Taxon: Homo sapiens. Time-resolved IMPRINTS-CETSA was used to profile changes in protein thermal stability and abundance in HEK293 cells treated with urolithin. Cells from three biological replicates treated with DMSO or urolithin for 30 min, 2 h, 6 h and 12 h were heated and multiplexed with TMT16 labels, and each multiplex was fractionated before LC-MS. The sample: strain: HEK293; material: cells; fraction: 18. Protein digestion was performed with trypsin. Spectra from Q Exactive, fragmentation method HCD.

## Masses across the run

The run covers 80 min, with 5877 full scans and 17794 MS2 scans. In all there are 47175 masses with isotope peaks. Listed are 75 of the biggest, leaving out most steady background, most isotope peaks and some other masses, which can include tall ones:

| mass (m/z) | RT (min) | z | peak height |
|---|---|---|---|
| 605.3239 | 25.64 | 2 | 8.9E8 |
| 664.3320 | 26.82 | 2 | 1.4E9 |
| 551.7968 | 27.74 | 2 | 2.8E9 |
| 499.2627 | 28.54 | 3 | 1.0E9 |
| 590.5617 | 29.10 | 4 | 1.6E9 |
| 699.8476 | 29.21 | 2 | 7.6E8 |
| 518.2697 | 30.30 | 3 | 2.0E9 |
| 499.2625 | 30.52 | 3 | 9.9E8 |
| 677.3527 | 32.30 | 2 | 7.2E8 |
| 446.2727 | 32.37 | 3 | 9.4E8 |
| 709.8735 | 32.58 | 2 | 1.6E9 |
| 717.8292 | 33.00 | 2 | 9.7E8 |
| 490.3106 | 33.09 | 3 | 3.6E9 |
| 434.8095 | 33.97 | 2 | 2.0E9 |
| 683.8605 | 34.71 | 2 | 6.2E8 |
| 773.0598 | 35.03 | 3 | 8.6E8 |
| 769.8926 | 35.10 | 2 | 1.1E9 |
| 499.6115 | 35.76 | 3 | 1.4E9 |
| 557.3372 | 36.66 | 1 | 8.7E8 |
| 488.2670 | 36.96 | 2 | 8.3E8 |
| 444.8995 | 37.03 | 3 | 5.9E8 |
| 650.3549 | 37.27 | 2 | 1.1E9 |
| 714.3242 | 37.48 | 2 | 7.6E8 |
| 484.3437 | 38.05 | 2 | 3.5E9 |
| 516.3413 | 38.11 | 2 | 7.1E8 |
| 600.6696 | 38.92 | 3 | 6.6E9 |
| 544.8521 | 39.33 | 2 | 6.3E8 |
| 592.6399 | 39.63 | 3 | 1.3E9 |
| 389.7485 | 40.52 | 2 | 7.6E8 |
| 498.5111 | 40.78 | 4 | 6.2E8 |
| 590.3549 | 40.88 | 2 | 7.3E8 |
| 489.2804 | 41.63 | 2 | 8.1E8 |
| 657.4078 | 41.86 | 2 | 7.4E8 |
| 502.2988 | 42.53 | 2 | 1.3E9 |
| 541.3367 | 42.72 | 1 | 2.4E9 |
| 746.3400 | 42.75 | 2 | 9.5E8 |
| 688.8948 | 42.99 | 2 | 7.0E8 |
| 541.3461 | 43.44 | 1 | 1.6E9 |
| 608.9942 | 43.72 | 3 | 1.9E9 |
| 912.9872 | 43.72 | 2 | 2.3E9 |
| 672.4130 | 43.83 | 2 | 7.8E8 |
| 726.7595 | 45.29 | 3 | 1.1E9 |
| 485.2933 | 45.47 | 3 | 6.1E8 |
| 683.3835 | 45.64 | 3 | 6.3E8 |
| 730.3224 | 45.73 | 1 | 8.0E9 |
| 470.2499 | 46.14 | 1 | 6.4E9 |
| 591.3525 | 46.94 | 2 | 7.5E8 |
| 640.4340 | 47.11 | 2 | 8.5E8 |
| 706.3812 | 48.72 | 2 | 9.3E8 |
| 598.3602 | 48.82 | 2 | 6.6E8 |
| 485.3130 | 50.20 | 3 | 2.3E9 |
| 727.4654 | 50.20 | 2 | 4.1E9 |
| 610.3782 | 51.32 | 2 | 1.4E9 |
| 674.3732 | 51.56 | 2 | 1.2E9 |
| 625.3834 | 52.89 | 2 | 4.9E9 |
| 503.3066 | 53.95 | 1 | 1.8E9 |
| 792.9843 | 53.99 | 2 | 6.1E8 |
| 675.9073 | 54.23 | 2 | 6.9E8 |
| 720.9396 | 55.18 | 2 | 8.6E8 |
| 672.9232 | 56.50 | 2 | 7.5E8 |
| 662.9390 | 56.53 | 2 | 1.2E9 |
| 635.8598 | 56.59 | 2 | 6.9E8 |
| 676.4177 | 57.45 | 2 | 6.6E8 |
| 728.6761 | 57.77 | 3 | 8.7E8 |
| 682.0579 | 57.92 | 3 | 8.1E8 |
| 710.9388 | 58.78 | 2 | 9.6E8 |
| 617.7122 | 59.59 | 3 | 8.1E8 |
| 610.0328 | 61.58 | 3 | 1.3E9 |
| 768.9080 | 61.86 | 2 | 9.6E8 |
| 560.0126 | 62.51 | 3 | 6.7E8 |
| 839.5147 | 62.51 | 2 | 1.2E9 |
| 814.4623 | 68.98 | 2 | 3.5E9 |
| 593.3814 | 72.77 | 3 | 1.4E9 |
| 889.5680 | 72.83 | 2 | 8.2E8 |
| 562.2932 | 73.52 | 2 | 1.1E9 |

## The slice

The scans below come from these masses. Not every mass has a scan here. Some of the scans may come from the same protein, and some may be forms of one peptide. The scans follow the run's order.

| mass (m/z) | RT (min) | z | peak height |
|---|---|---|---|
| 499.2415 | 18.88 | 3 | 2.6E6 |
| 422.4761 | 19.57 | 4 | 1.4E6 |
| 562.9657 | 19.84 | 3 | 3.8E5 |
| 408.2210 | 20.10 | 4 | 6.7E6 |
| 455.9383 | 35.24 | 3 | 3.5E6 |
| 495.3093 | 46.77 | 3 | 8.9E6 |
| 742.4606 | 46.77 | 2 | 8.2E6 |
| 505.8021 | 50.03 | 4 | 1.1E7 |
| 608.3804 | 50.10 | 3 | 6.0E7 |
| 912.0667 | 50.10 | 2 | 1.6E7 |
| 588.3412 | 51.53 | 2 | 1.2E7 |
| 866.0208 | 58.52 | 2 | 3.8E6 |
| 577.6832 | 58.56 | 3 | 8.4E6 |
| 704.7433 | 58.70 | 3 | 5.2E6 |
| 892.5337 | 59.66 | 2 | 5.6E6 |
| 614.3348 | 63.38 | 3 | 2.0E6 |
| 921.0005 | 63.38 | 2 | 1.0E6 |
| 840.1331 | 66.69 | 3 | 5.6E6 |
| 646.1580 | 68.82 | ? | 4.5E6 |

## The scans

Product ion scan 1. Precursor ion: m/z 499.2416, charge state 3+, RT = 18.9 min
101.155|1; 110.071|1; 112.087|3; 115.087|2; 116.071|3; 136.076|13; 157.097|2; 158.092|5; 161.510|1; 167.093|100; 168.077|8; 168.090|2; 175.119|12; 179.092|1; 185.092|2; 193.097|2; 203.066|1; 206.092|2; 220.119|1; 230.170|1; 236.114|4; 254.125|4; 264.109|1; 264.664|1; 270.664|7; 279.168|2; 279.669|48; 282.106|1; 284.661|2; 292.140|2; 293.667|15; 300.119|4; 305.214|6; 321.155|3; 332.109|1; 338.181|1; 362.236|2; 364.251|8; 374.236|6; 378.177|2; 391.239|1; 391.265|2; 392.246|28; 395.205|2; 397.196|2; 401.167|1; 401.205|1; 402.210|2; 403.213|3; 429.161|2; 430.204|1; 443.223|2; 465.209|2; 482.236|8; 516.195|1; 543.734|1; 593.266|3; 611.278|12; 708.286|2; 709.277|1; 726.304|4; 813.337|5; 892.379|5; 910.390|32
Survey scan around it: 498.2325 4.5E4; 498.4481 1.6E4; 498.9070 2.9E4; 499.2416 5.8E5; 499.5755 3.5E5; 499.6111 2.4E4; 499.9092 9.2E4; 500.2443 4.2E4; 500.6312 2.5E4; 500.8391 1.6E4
Peak identities:
175.119 y1 +R
338.181 y2 +Y
395.205 y3 +G
482.236 y4 +S
611.278 y5 +E
726.304 y6 +D
813.337 y7 +S
910.390 y8 +P
392.246 b1 +[TMTpro]-S
293.667 b2²⁺ +H[Carbamidomethyl]
443.223 b5²⁺ +PSD
158.092 y1-NH3
321.155 y2-NH3
378.177 y3-NH3
465.209 y4-NH3
593.266 y5-H2O
709.277 y6-NH3
892.379 y8-H2O
543.734 y9-H2O²⁺
284.661 b2-H2O²⁺
364.251 a1
157.097 int(PS-CO)
185.092 int(PS)
203.066 int(SD)
282.106 int(PSD-H2O)
292.140 int(H[Carbamidomethyl]P)
300.119 int(PSD)
332.109 int(SDE)
429.161 int(PSDE)
516.195 int(PSDES)
110.071 imm H
112.087 imm R-NH3
136.076 imm Y
305.214 intact tag
First choice: [TMTpro]-SH[Carbamidomethyl]PSDESGYR
Match probability: 90%
Protein: Isoform 3 of Periphilin-1 (PPHLN1, Q8NEY8-3)

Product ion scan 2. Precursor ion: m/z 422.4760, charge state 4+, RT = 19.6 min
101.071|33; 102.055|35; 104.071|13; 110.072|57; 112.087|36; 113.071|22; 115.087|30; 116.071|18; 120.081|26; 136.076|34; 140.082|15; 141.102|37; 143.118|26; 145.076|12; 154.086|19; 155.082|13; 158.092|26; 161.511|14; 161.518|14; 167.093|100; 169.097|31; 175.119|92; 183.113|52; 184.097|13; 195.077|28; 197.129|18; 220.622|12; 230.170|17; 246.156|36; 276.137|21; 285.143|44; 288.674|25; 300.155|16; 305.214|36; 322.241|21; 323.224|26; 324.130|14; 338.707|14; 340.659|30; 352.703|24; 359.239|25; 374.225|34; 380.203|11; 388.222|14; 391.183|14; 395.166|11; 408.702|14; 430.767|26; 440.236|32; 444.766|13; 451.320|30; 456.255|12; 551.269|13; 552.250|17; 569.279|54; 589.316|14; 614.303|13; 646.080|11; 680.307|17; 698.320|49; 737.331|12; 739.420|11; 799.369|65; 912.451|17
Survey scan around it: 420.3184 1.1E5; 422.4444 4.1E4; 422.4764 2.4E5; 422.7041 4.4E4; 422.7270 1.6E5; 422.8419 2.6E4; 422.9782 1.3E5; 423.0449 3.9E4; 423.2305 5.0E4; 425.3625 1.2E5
Peak identities:
175.119 y1 +R
246.156 y2 +A
440.236 y3 +H[Carbamidomethyl]
220.622 y3²⁺
569.279 y4 +E
285.143 y4²⁺
698.320 y5 +E
799.369 y6 +T
912.451 y7 +L
288.674 b2²⁺ +[TMTpro]-RD
352.703 b3²⁺ +Q
388.222 b4²⁺ +A
444.766 b5²⁺ +L
158.092 y1-NH3
551.269 y4-H2O
552.250 y4-NH3
276.137 y4-H2O²⁺
680.307 y5-H2O
340.659 y5-H2O²⁺
391.183 y6-H2O²⁺
395.166 int(EH[Carbamidomethyl]A)
101.071 imm Q
102.055 imm E
110.072 imm H
112.087 imm R-NH3
305.214 intact tag
First choice: [TMTpro]-RDQALTEEH[Carbamidomethyl]AR
Match probability: 90%
Protein: Alpha-actinin-1 (ACTN1, P12814)

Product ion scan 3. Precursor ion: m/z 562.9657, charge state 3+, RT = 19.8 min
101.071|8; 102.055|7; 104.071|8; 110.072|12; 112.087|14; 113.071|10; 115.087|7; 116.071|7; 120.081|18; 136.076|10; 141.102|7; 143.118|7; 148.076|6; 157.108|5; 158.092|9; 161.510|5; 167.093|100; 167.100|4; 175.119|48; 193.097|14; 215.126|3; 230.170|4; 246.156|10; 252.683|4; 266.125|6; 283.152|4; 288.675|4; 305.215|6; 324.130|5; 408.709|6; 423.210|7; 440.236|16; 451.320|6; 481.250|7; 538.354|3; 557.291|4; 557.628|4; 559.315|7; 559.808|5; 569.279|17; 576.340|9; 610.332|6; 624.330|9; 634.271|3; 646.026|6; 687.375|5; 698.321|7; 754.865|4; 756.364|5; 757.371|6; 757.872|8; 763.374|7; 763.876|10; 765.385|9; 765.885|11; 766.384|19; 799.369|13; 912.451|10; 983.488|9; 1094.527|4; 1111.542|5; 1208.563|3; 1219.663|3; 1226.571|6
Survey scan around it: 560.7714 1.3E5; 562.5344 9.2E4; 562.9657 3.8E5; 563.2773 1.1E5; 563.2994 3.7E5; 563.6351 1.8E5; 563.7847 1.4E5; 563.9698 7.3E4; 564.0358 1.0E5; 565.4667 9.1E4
The same neutral mass as scan 2, in a different charge state and at about the same time. Recurring here: that scan's b2²⁺, y1, y2, y3, y4, y5, y6 and y7.
Peak identities:
175.119 y1 +R
246.156 y2 +A
440.236 y3 +H[Carbamidomethyl]
569.279 y4 +E
698.321 y5 +E
799.369 y6 +T
912.451 y7 +L
983.488 y8 +A
1111.542 y9 +Q
1226.571 y10 +D
576.340 b2 +[TMTpro]-RD
288.675 b2²⁺
559.808 b7²⁺
624.330 b8²⁺ +E
157.108 y1-H2O
158.092 y1-NH3
423.210 y3-NH3
1094.527 y9-NH3
1208.563 y10-H2O
559.315 b2-NH3
687.375 b3-NH3
557.291 precursor-NH3³⁺
101.071 imm Q
102.055 imm E
110.072 imm H
112.087 imm R-NH3
305.215 intact tag
557.628 precursor-NH3³⁺ isotope
First choice: [TMTpro]-RDQALTEEH[Carbamidomethyl]AR
Match probability: 90%
Protein: Alpha-actinin-1 (ACTN1, P12814)

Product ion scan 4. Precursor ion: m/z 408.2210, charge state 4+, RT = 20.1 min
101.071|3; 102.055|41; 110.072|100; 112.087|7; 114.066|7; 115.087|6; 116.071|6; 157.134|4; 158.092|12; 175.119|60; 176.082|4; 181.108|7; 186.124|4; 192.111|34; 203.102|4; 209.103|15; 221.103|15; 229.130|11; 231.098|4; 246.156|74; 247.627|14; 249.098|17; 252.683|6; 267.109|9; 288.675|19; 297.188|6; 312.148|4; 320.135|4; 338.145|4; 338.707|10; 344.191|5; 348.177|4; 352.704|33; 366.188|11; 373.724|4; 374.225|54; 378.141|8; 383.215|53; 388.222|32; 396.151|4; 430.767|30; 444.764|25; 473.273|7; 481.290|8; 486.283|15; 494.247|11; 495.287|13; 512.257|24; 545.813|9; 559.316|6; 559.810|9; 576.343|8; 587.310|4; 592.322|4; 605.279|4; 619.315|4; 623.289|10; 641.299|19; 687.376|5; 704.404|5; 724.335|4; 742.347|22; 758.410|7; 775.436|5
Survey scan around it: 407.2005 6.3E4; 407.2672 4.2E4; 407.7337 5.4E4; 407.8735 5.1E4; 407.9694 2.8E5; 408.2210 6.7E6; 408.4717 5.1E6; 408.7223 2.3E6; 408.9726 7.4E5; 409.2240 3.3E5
Against scan 2, the neutral mass is about 57.02 Da lighter. Shared peaks include scan 2's b2²⁺, b3²⁺, b4²⁺, b5²⁺, y1 and y2. Moved by the same mass, divided by the ion's charge: that scan's y3 to 383.215, y3²⁺ to 192.111, y4 to 512.257, y5 to 641.299, y6 to 742.347.
Peak identities:
175.119 y1 +R
246.156 y2 +A
383.215 y3 +H
192.111 y3²⁺
512.257 y4 +E
641.299 y5 +E
742.347 y6 +T
576.343 b2 +[TMTpro]-RD
288.675 b2²⁺
704.404 b3 +Q
352.704 b3²⁺
775.436 b4 +A
388.222 b4²⁺
444.764 b5²⁺ +L
495.287 b6²⁺ +T
559.810 b7²⁺ +E
158.092 y1-NH3
229.130 y2-NH3
366.188 y3-NH3
494.247 y4-H2O
247.627 y4-H2O²⁺
623.289 y5-H2O
312.148 y5-H2O²⁺
724.335 y6-H2O
559.316 b2-NH3
687.376 b3-NH3
344.191 b3-NH3²⁺
758.410 b4-NH3
486.283 b6-H2O²⁺
181.108 int(HA-CO)
203.102 int(TE-CO)
209.103 int(HA)
231.098 int(TE)
249.098 int(EH-H2O)
267.109 int(EH)
320.135 int(EHA-H2O)
338.145 int(EHA)
378.141 int(EEH-H2O)
396.151 int(EEH)
101.071 imm Q
102.055 imm E
110.072 imm H
112.087 imm R-NH3
First choice: [TMTpro]-RDQALTEEHAR
Match probability: 99%
Protein: Alpha-actinin-1 (ACTN1, P12814)

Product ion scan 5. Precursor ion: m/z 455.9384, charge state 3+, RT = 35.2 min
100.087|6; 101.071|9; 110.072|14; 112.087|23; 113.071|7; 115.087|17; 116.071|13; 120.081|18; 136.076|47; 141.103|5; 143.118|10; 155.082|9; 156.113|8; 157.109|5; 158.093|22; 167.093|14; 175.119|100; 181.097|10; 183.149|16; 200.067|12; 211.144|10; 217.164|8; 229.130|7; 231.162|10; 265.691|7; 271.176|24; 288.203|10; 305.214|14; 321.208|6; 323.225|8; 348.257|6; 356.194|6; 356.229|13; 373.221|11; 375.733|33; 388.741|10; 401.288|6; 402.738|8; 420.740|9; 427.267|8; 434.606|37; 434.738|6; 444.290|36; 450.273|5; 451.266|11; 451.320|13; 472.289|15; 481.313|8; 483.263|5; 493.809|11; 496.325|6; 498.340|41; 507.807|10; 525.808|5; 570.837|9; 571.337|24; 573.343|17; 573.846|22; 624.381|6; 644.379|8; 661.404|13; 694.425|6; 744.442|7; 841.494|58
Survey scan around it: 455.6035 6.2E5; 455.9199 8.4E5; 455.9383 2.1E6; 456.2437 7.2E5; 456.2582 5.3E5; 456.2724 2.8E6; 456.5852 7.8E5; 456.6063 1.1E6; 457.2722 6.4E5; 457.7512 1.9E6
Peak identities:
175.119 y1 +R
288.203 y2 +L
401.288 y3 +I
498.340 y4 +P
661.404 y5 +Y
231.162 b1²⁺ +[TMTpro]-R
434.738 b4²⁺ +PM[Oxidation]Y
483.263 b5²⁺ +P
157.109 y1-H2O
158.093 y1-NH3
271.176 y2-NH3
481.313 y4-NH3
644.379 y5-NH3
744.442 y6-CH4SO
841.494 y7-CH4SO
434.606 precursor-CH4SO³⁺
112.087 imm R-NH3
136.076 imm Y
305.214 intact tag
First choice: [TMTpro]-RPM[Oxidation]YPILR
Match probability: 99%
Protein: Ubiquitin conjugation factor E4 A (UBE4A, Q14139)

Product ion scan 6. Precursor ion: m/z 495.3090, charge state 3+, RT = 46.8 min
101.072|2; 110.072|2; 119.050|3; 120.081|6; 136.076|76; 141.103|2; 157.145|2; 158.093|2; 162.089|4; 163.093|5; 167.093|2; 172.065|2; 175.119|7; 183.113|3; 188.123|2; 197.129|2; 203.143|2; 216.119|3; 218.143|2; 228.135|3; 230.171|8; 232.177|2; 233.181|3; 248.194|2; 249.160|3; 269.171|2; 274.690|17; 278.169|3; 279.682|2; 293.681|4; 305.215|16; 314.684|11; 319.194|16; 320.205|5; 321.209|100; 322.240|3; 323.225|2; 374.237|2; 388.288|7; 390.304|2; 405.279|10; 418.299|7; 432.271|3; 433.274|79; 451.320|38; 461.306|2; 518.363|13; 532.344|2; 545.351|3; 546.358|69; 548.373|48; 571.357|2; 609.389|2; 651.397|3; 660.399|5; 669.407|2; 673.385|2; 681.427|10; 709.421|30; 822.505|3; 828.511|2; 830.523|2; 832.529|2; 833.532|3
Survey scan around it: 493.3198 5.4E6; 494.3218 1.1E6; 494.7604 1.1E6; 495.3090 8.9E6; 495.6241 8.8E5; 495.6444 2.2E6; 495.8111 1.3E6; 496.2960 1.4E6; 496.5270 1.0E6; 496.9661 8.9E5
Peak identities:
451.320 y1 +K[TMTpro]
548.373 y2 +P
274.690 y2²⁺
433.274 b1 +[TMTpro]-Q
546.358 b2 +L
709.421 b3 +Y
822.505 b4 +L
405.279 a1
518.363 a2
681.427 a3
228.135 int(LN)
101.072 imm Q
136.076 imm Y
305.215 intact tag
First choice: [TMTpro]-QLYLNPK[TMTpro]
Match probability: 95%
Protein: Condensin complex subunit 1 (NCAPD2, Q15021)

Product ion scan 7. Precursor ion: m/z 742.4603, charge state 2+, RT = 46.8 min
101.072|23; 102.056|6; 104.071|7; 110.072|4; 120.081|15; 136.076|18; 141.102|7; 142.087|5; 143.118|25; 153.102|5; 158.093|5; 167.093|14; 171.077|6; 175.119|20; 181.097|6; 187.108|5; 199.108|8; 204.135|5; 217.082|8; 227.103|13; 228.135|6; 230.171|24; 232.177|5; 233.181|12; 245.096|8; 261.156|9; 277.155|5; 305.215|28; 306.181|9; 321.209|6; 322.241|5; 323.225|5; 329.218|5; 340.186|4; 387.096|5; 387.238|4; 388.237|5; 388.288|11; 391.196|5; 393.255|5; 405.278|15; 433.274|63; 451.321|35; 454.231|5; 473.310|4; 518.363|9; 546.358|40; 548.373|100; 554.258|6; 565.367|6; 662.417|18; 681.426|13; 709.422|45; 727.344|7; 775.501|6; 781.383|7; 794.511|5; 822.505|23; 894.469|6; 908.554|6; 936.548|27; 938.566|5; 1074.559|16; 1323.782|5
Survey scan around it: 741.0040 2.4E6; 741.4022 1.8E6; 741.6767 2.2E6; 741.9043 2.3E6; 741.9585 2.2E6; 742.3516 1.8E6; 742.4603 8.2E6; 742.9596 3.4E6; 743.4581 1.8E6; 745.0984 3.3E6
The same neutral mass as scan 6, in a different charge state and at about the same time. The peaks in common include that scan's b1, b2, b3, b4, y1 and y2.
Peak identities:
451.321 y1 +K[TMTpro]
548.373 y2 +P
662.417 y3 +N
775.501 y4 +L
938.566 y5 +Y
433.274 b1 +[TMTpro]-Q
546.358 b2 +L
709.422 b3 +Y
822.505 b4 +L
936.548 b5 +N
405.278 a1
518.363 a2
681.426 a3
794.511 a4
908.554 a5
228.135 int(LN)
277.155 int(LY)
391.196 int(YLN)
101.072 imm Q
136.076 imm Y
305.215 intact tag
First choice: [TMTpro]-QLYLNPK[TMTpro]
Match probability: 99%
Protein: Condensin complex subunit 1 (NCAPD2, Q15021)

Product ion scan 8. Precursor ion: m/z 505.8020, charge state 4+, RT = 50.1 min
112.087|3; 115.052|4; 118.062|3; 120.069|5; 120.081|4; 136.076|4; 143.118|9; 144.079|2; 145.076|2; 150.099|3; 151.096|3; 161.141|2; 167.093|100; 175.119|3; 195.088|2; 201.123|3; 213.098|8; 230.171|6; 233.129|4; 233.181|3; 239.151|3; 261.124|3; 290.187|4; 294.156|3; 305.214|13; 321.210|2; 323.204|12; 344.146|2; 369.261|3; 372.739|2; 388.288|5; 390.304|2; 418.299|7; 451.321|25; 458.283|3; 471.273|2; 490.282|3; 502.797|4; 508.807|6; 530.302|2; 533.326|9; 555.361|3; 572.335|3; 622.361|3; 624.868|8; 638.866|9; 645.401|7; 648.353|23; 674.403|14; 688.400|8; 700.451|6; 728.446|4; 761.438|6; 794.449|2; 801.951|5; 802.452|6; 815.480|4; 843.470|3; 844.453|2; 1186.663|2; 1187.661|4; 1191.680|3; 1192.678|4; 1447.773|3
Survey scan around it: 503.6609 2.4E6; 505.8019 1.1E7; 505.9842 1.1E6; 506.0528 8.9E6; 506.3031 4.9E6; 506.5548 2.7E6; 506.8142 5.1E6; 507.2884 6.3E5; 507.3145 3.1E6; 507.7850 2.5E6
Peak identities:
451.321 y1 +K[TMTpro]
645.401 y2 +H[Carbamidomethyl]
323.204 y2²⁺
372.739 y3²⁺ +V
502.797 y5²⁺ +PY
458.283 y8³⁺ +LVR
801.951 y10²⁺ +DD
418.299 b1 +[TMTpro]-L
533.326 b2 +D
648.353 b3 +D
761.438 b4 +L
508.807 b6²⁺ +VR
638.866 b8²⁺ +PY
688.400 b9²⁺ +V
572.335 y6-NH3²⁺
390.304 a1
344.146 int(DDL)
369.261 int(LVR)
112.087 imm R-NH3
136.076 imm Y
305.214 intact tag
802.452 y10²⁺ isotope
First choice: [TMTpro]-LDDLVRPYVH[Carbamidomethyl]K[TMTpro]
Match probability: 90%
Protein: Splicing factor 3B subunit 1 (SF3B1, O75533)

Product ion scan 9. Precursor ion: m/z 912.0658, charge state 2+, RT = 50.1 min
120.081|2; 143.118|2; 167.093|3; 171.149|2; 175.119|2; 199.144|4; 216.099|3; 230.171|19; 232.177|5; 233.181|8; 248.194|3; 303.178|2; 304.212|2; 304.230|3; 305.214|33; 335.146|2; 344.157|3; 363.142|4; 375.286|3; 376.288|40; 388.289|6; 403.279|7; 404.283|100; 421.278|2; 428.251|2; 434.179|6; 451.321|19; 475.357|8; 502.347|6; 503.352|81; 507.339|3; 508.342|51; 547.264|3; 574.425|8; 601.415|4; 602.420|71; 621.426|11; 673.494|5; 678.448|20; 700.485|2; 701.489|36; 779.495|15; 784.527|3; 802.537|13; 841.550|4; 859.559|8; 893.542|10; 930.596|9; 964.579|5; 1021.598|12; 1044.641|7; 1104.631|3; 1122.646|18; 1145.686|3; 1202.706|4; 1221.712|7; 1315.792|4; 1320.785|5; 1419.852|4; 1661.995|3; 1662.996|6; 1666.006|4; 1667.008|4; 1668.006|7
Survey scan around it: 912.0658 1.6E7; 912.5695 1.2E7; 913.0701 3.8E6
Peak identities:
451.321 y1 +K[TMTpro]
508.342 y2 +G
621.426 y3 +I
678.448 y4 +G
779.495 y5 +T
893.542 y6 +N
964.579 y7 +A
1021.598 y8 +G
1122.646 y9 +T
1221.712 y10 +V
1320.785 y11 +V
1419.852 y12 +V
404.283 b1 +[TMTpro]-V
503.352 b2 +V
602.420 b3 +V
701.489 b4 +V
802.537 b5 +T
859.559 b6 +G
930.596 b7 +A
1044.641 b8 +N
1145.686 b9 +T
1202.706 b10 +G
1315.792 b11 +I
1104.631 y9-H2O
784.527 b5-H2O
841.550 b6-H2O
376.288 a1
475.357 a2
574.425 a3
673.494 a4
171.149 int(VV-CO)
199.144 int(VV)
216.099 int(NT)
344.157 int(TGAN)
305.214 intact tag
First choice: [TMTpro]-VVVVTGANTGIGK[TMTpro]
Match probability: 99%
Protein: Retinol dehydrogenase 11 (RDH11, Q8TC12)

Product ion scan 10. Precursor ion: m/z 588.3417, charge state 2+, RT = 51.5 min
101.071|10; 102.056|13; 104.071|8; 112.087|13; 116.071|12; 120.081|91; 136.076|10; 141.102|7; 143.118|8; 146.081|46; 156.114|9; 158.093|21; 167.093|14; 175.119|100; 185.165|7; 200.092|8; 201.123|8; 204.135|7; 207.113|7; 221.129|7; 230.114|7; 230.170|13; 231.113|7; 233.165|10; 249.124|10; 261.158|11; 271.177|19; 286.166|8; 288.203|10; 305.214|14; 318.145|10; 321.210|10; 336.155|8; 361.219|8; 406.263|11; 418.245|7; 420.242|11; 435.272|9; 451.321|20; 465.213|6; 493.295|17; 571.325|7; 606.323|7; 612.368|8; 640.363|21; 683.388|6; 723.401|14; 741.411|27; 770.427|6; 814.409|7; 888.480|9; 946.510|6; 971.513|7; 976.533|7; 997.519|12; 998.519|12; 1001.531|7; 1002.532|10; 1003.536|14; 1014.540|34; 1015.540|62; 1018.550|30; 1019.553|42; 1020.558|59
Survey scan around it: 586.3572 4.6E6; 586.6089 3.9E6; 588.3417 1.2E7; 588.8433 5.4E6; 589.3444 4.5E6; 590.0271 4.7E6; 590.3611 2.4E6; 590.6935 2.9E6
Peak identities:
175.119 y1 +R
288.203 y2 +L
435.272 y3 +F
683.388 y5 +FT
770.427 y6 +S
406.263 b1 +[TMTpro]-T
493.295 b2 +S
640.363 b3 +F
741.411 b4 +T
888.480 b5 +F
158.093 y1-NH3
271.177 y2-NH3
418.245 y3-NH3
723.401 b4-H2O
612.368 a3
318.145 int(SFT-H2O)
336.155 int(SFT)
112.087 imm R-NH3
120.081 imm F
305.214 intact tag
First choice: [TMTpro]-TSFTFLR
Match probability: 99%
Protein: [Pyruvate dehydrogenase (acetyl-transferring)] kinase isozyme 2, mitochondrial (PDK2, Q15119)

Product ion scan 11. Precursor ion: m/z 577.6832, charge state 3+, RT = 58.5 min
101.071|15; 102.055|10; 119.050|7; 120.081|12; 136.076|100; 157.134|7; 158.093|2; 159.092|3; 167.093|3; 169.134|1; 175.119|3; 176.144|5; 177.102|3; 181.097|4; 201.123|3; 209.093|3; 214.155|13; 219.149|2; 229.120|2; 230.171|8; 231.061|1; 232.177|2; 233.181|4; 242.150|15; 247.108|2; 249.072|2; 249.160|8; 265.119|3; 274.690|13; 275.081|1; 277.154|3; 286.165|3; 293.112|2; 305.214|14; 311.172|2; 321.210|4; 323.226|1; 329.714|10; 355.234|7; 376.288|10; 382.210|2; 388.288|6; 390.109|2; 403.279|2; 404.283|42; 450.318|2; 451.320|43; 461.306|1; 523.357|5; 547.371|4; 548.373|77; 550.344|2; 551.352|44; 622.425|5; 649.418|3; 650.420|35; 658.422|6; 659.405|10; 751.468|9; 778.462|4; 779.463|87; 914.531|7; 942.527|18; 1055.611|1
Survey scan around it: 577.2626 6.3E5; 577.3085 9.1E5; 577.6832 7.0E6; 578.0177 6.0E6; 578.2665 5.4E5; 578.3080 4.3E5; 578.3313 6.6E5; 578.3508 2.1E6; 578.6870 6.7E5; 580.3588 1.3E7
Peak identities:
451.320 y1 +K[TMTpro]
548.373 y2 +P
274.690 y2²⁺
404.283 b1 +[TMTpro]-V
551.352 b2 +F
650.420 b3 +V
779.463 b4 +E
942.527 b5 +Y
1055.611 b6 +I
658.422 y3-H2O
659.405 y3-NH3
376.288 a1
523.357 a2
622.425 a3
751.468 a4
914.531 a5
201.123 int(VE-CO)
214.155 int(IQ-CO)
229.120 int(VE)
242.150 int(IQ)
249.160 int(YI-CO)
265.119 int(EY-CO)
277.154 int(YI)
293.112 int(EY)
101.071 imm Q
102.055 imm E
120.081 imm F
136.076 imm Y
305.214 intact tag
First choice: [TMTpro]-VFVEYIQPK[TMTpro]
Match probability: 99%
Protein: Ubiquitin conjugation factor E4 A (UBE4A, Q14139)

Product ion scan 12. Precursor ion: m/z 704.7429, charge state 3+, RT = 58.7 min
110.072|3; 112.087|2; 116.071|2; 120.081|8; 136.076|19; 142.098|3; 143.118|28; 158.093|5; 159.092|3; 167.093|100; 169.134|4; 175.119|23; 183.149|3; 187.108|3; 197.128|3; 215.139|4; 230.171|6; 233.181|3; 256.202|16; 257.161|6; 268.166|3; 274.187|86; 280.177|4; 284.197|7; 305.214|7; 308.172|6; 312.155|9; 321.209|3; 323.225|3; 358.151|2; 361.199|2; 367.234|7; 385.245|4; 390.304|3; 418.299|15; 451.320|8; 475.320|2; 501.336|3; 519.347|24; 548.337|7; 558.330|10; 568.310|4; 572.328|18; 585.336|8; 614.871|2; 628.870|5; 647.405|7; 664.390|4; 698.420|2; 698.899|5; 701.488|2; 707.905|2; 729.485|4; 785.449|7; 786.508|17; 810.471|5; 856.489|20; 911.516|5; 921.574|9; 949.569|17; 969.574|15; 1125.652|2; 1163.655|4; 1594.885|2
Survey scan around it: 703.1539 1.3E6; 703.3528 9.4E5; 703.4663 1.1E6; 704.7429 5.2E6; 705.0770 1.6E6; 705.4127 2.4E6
Peak identities:
175.119 y1 +R
274.187 y2 +V
585.336 y5 +PVD
698.420 y6 +L
785.449 y7 +S
856.489 y8 +A
969.574 y9 +L
1163.655 y10 +H[Carbamidomethyl]
418.299 b1 +[TMTpro]-L
519.347 b2 +T
729.485 b4 +PL
786.508 b5 +G
949.569 b6 +Y
572.328 b7²⁺ +H[Carbamidomethyl]
628.870 b8²⁺ +L
664.390 b9²⁺ +A
707.905 b10²⁺ +S
158.093 y1-NH3
257.161 y2-NH3
568.310 y5-NH3
501.336 b2-H2O
698.899 b10-H2O²⁺
390.304 a1
701.488 a4
921.574 a6
169.134 int(PV-CO)
197.128 int(PV)
268.166 int(PLG)
280.177 int(H[Carbamidomethyl]L-CO)
308.172 int(H[Carbamidomethyl]L)
312.155 int(PVD)
358.151 int(YH[Carbamidomethyl])
385.245 int(LASL)
110.072 imm H
112.087 imm R-NH3
136.076 imm Y
305.214 intact tag
First choice: [TMTpro]-LTPLGYH[Carbamidomethyl]LASLPVDVR
Match probability: 90%
Protein: Putative ATP-dependent RNA helicase DHX57 (DHX57, Q6P158)

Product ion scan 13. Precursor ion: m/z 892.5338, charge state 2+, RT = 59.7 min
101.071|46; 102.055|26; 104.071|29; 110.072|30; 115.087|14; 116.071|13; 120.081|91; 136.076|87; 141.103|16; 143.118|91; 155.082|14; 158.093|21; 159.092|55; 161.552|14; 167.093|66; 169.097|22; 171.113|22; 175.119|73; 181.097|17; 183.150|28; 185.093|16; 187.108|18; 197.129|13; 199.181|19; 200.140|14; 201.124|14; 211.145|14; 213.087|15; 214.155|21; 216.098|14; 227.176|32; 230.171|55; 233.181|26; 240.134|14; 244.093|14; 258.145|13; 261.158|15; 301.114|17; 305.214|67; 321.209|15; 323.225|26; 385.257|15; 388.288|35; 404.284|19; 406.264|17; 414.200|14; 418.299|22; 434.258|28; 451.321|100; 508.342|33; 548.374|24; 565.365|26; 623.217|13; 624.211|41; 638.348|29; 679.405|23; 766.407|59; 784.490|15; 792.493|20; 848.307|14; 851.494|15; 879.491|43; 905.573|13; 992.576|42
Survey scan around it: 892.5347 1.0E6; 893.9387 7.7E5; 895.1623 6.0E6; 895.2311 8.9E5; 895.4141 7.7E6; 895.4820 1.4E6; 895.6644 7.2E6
Peak identities:
451.321 y1 +K[TMTpro]
565.365 y2 +N
679.405 y3 +N
792.493 y4 +L
905.573 y5 +L
434.258 b1 +[TMTpro]-E
638.348 b3 +GF
766.407 b4 +Q
879.491 b5 +L
992.576 b6 +L
406.264 a1
851.494 a5
101.071 imm Q
102.055 imm E
120.081 imm F
305.214 intact tag
First choice: [TMTpro]-EGFQLLLNNK[TMTpro]
Match probability: 99%
Protein: Regulator of microtubule dynamics protein 3 (RMDN3, Q96TC7)

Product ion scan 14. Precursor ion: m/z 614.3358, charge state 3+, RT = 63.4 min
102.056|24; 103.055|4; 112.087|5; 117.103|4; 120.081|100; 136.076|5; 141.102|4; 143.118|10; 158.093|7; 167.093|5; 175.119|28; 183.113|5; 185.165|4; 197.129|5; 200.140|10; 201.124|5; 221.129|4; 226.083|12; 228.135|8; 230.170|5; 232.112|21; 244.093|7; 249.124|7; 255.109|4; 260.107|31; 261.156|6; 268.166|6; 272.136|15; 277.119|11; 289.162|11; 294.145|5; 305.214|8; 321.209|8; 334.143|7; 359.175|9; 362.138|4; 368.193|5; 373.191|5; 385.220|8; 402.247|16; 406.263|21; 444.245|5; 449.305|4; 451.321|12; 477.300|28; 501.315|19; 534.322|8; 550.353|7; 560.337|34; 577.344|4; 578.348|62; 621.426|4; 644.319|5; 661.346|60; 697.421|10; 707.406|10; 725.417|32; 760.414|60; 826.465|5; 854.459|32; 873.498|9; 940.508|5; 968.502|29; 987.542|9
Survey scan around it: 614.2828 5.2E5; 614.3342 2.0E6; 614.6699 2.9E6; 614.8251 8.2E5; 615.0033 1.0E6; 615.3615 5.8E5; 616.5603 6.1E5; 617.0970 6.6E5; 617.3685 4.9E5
Peak identities:
175.119 y1 +R
289.162 y2 +N
402.247 y3 +L
501.315 y4 +V
661.346 y5 +C[Carbamidomethyl]
760.414 y6 +V
873.498 y7 +I
987.542 y8 +N
406.263 b1 +[TMTpro]-T
477.300 b2 +A
578.348 b3 +T
725.417 b4 +F
854.459 b5 +E
968.502 b6 +N
158.093 y1-NH3
272.136 y2-NH3
385.220 y3-NH3
644.319 y5-NH3
560.337 b3-H2O
707.406 b4-H2O
449.305 a2
550.353 a3
697.421 a4
826.465 a5
940.508 a6
200.140 int(NI-CO)
221.129 int(TF-CO)
226.083 int(EN-H2O)
228.135 int(NI)
232.112 int(VC[Carbamidomethyl]-CO)
244.093 int(EN)
249.124 int(TF)
260.107 int(VC[Carbamidomethyl])
277.119 int(FE)
359.175 int(VC[Carbamidomethyl]V)
373.191 int(IVC[Carbamidomethyl])
102.056 imm E
112.087 imm R-NH3
120.081 imm F
305.214 intact tag
First choice: [TMTpro]-TATFENIVC[Carbamidomethyl]VLNR
Match probability: 99%
Protein: TNF receptor-associated factor 2 (TRAF2, Q12933)

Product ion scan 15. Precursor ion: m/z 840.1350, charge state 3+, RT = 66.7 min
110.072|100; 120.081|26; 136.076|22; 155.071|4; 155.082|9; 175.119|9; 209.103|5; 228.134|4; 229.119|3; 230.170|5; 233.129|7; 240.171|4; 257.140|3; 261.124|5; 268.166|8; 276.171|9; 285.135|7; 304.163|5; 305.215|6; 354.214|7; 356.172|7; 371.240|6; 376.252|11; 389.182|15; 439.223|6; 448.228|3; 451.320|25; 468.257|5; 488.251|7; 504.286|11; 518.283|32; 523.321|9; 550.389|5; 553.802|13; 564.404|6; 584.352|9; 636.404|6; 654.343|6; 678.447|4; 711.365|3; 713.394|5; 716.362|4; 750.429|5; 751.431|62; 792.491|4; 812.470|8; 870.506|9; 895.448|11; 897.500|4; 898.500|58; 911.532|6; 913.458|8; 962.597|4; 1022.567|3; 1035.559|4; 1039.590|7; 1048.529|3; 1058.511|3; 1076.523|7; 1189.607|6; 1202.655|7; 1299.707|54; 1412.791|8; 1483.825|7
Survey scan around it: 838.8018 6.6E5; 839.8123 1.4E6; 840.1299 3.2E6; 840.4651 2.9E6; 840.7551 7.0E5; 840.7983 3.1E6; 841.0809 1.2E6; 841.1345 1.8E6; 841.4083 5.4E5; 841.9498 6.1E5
Peak identities:
175.119 y1 +R
371.240 y3 +PV
584.352 y5 +VN
713.394 y6 +E
812.470 y7 +V
911.532 y8 +V
1039.590 y9 +Q
1202.655 y10 +Y
1299.707 y11 +P
1412.791 y12 +L
1483.825 y13 +A
376.252 b1 +[TMTpro]-A
523.321 b2 +F
636.404 b3 +L
751.431 b4 +D
898.500 b5 +F
1035.559 b6 +H
518.283 b6²⁺
553.802 b7²⁺ +A
354.214 y3-NH3
468.257 y4-NH3
1022.567 y9-NH3
870.506 a5
209.103 int(HA)
228.134 int(QV)
229.119 int(LD)
233.129 int(PY-CO)
257.140 int(FH-CO)
261.124 int(PY)
285.135 int(FH)
356.172 int(FHA)
389.182 int(PYQ)
488.251 int(PYQV)
716.362 int(PYQVVE)
110.072 imm H
120.081 imm F
136.076 imm Y
305.215 intact tag
First choice: [TMTpro]-AFLDFHALPYQVVEVNPVR
Match probability: 99%
Protein: Prostaglandin E synthase 2 (PTGES2, Q9H7Z7)

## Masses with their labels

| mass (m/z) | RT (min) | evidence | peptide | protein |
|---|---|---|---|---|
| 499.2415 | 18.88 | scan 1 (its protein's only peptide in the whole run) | [TMTpro]-SH[Carbamidomethyl]PSDESGYR | PPHLN1 (rests on one peptide) |
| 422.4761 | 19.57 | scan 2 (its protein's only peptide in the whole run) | [TMTpro]-RDQALTEEH[Carbamidomethyl]AR | ACTN1 (rests on one peptide) |
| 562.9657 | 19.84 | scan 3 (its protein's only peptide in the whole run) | [TMTpro]-RDQALTEEH[Carbamidomethyl]AR | ACTN1 (rests on one peptide) |
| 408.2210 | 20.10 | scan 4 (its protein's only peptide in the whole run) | [TMTpro]-RDQALTEEHAR | ACTN1 (rests on one peptide) |
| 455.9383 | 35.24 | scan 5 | [TMTpro]-RPM[Oxidation]YPILR | UBE4A |
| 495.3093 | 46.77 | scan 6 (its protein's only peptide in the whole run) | [TMTpro]-QLYLNPK[TMTpro] | NCAPD2 (rests on one peptide) |
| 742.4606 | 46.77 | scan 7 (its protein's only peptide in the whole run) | [TMTpro]-QLYLNPK[TMTpro] | NCAPD2 (rests on one peptide) |
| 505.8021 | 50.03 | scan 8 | [TMTpro]-LDDLVRPYVH[Carbamidomethyl]K[TMTpro] | SF3B1 |
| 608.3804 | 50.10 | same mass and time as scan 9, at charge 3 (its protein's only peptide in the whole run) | [TMTpro]-VVVVTGANTGIGK[TMTpro] | RDH11 (rests on one peptide) |
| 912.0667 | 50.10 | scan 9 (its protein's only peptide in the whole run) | [TMTpro]-VVVVTGANTGIGK[TMTpro] | RDH11 (rests on one peptide) |
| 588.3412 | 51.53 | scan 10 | [TMTpro]-TSFTFLR | PDK2 |
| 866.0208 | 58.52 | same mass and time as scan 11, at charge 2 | [TMTpro]-VFVEYIQPK[TMTpro] | UBE4A |
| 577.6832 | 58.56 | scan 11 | [TMTpro]-VFVEYIQPK[TMTpro] | UBE4A |
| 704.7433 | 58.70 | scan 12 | [TMTpro]-LTPLGYH[Carbamidomethyl]LASLPVDVR | DHX57 |
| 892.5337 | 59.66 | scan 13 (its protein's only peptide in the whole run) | [TMTpro]-EGFQLLLNNK[TMTpro] | RMDN3 (rests on one peptide) |
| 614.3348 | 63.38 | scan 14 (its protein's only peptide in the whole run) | [TMTpro]-TATFENIVC[Carbamidomethyl]VLNR | TRAF2 (rests on one peptide) |
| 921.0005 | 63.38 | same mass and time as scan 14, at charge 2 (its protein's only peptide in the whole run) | [TMTpro]-TATFENIVC[Carbamidomethyl]VLNR | TRAF2 (rests on one peptide) |
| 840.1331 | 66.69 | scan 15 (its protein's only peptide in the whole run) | [TMTpro]-AFLDFHALPYQVVEVNPVR | PTGES2 (rests on one peptide) |
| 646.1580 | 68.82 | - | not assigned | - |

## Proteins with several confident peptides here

- Scans 5 and 11: 2 peptides of Ubiquitin conjugation factor E4 A (UBE4A, Q14139). These scans cover residues 309-317 and 746-753 of its 1066 residues.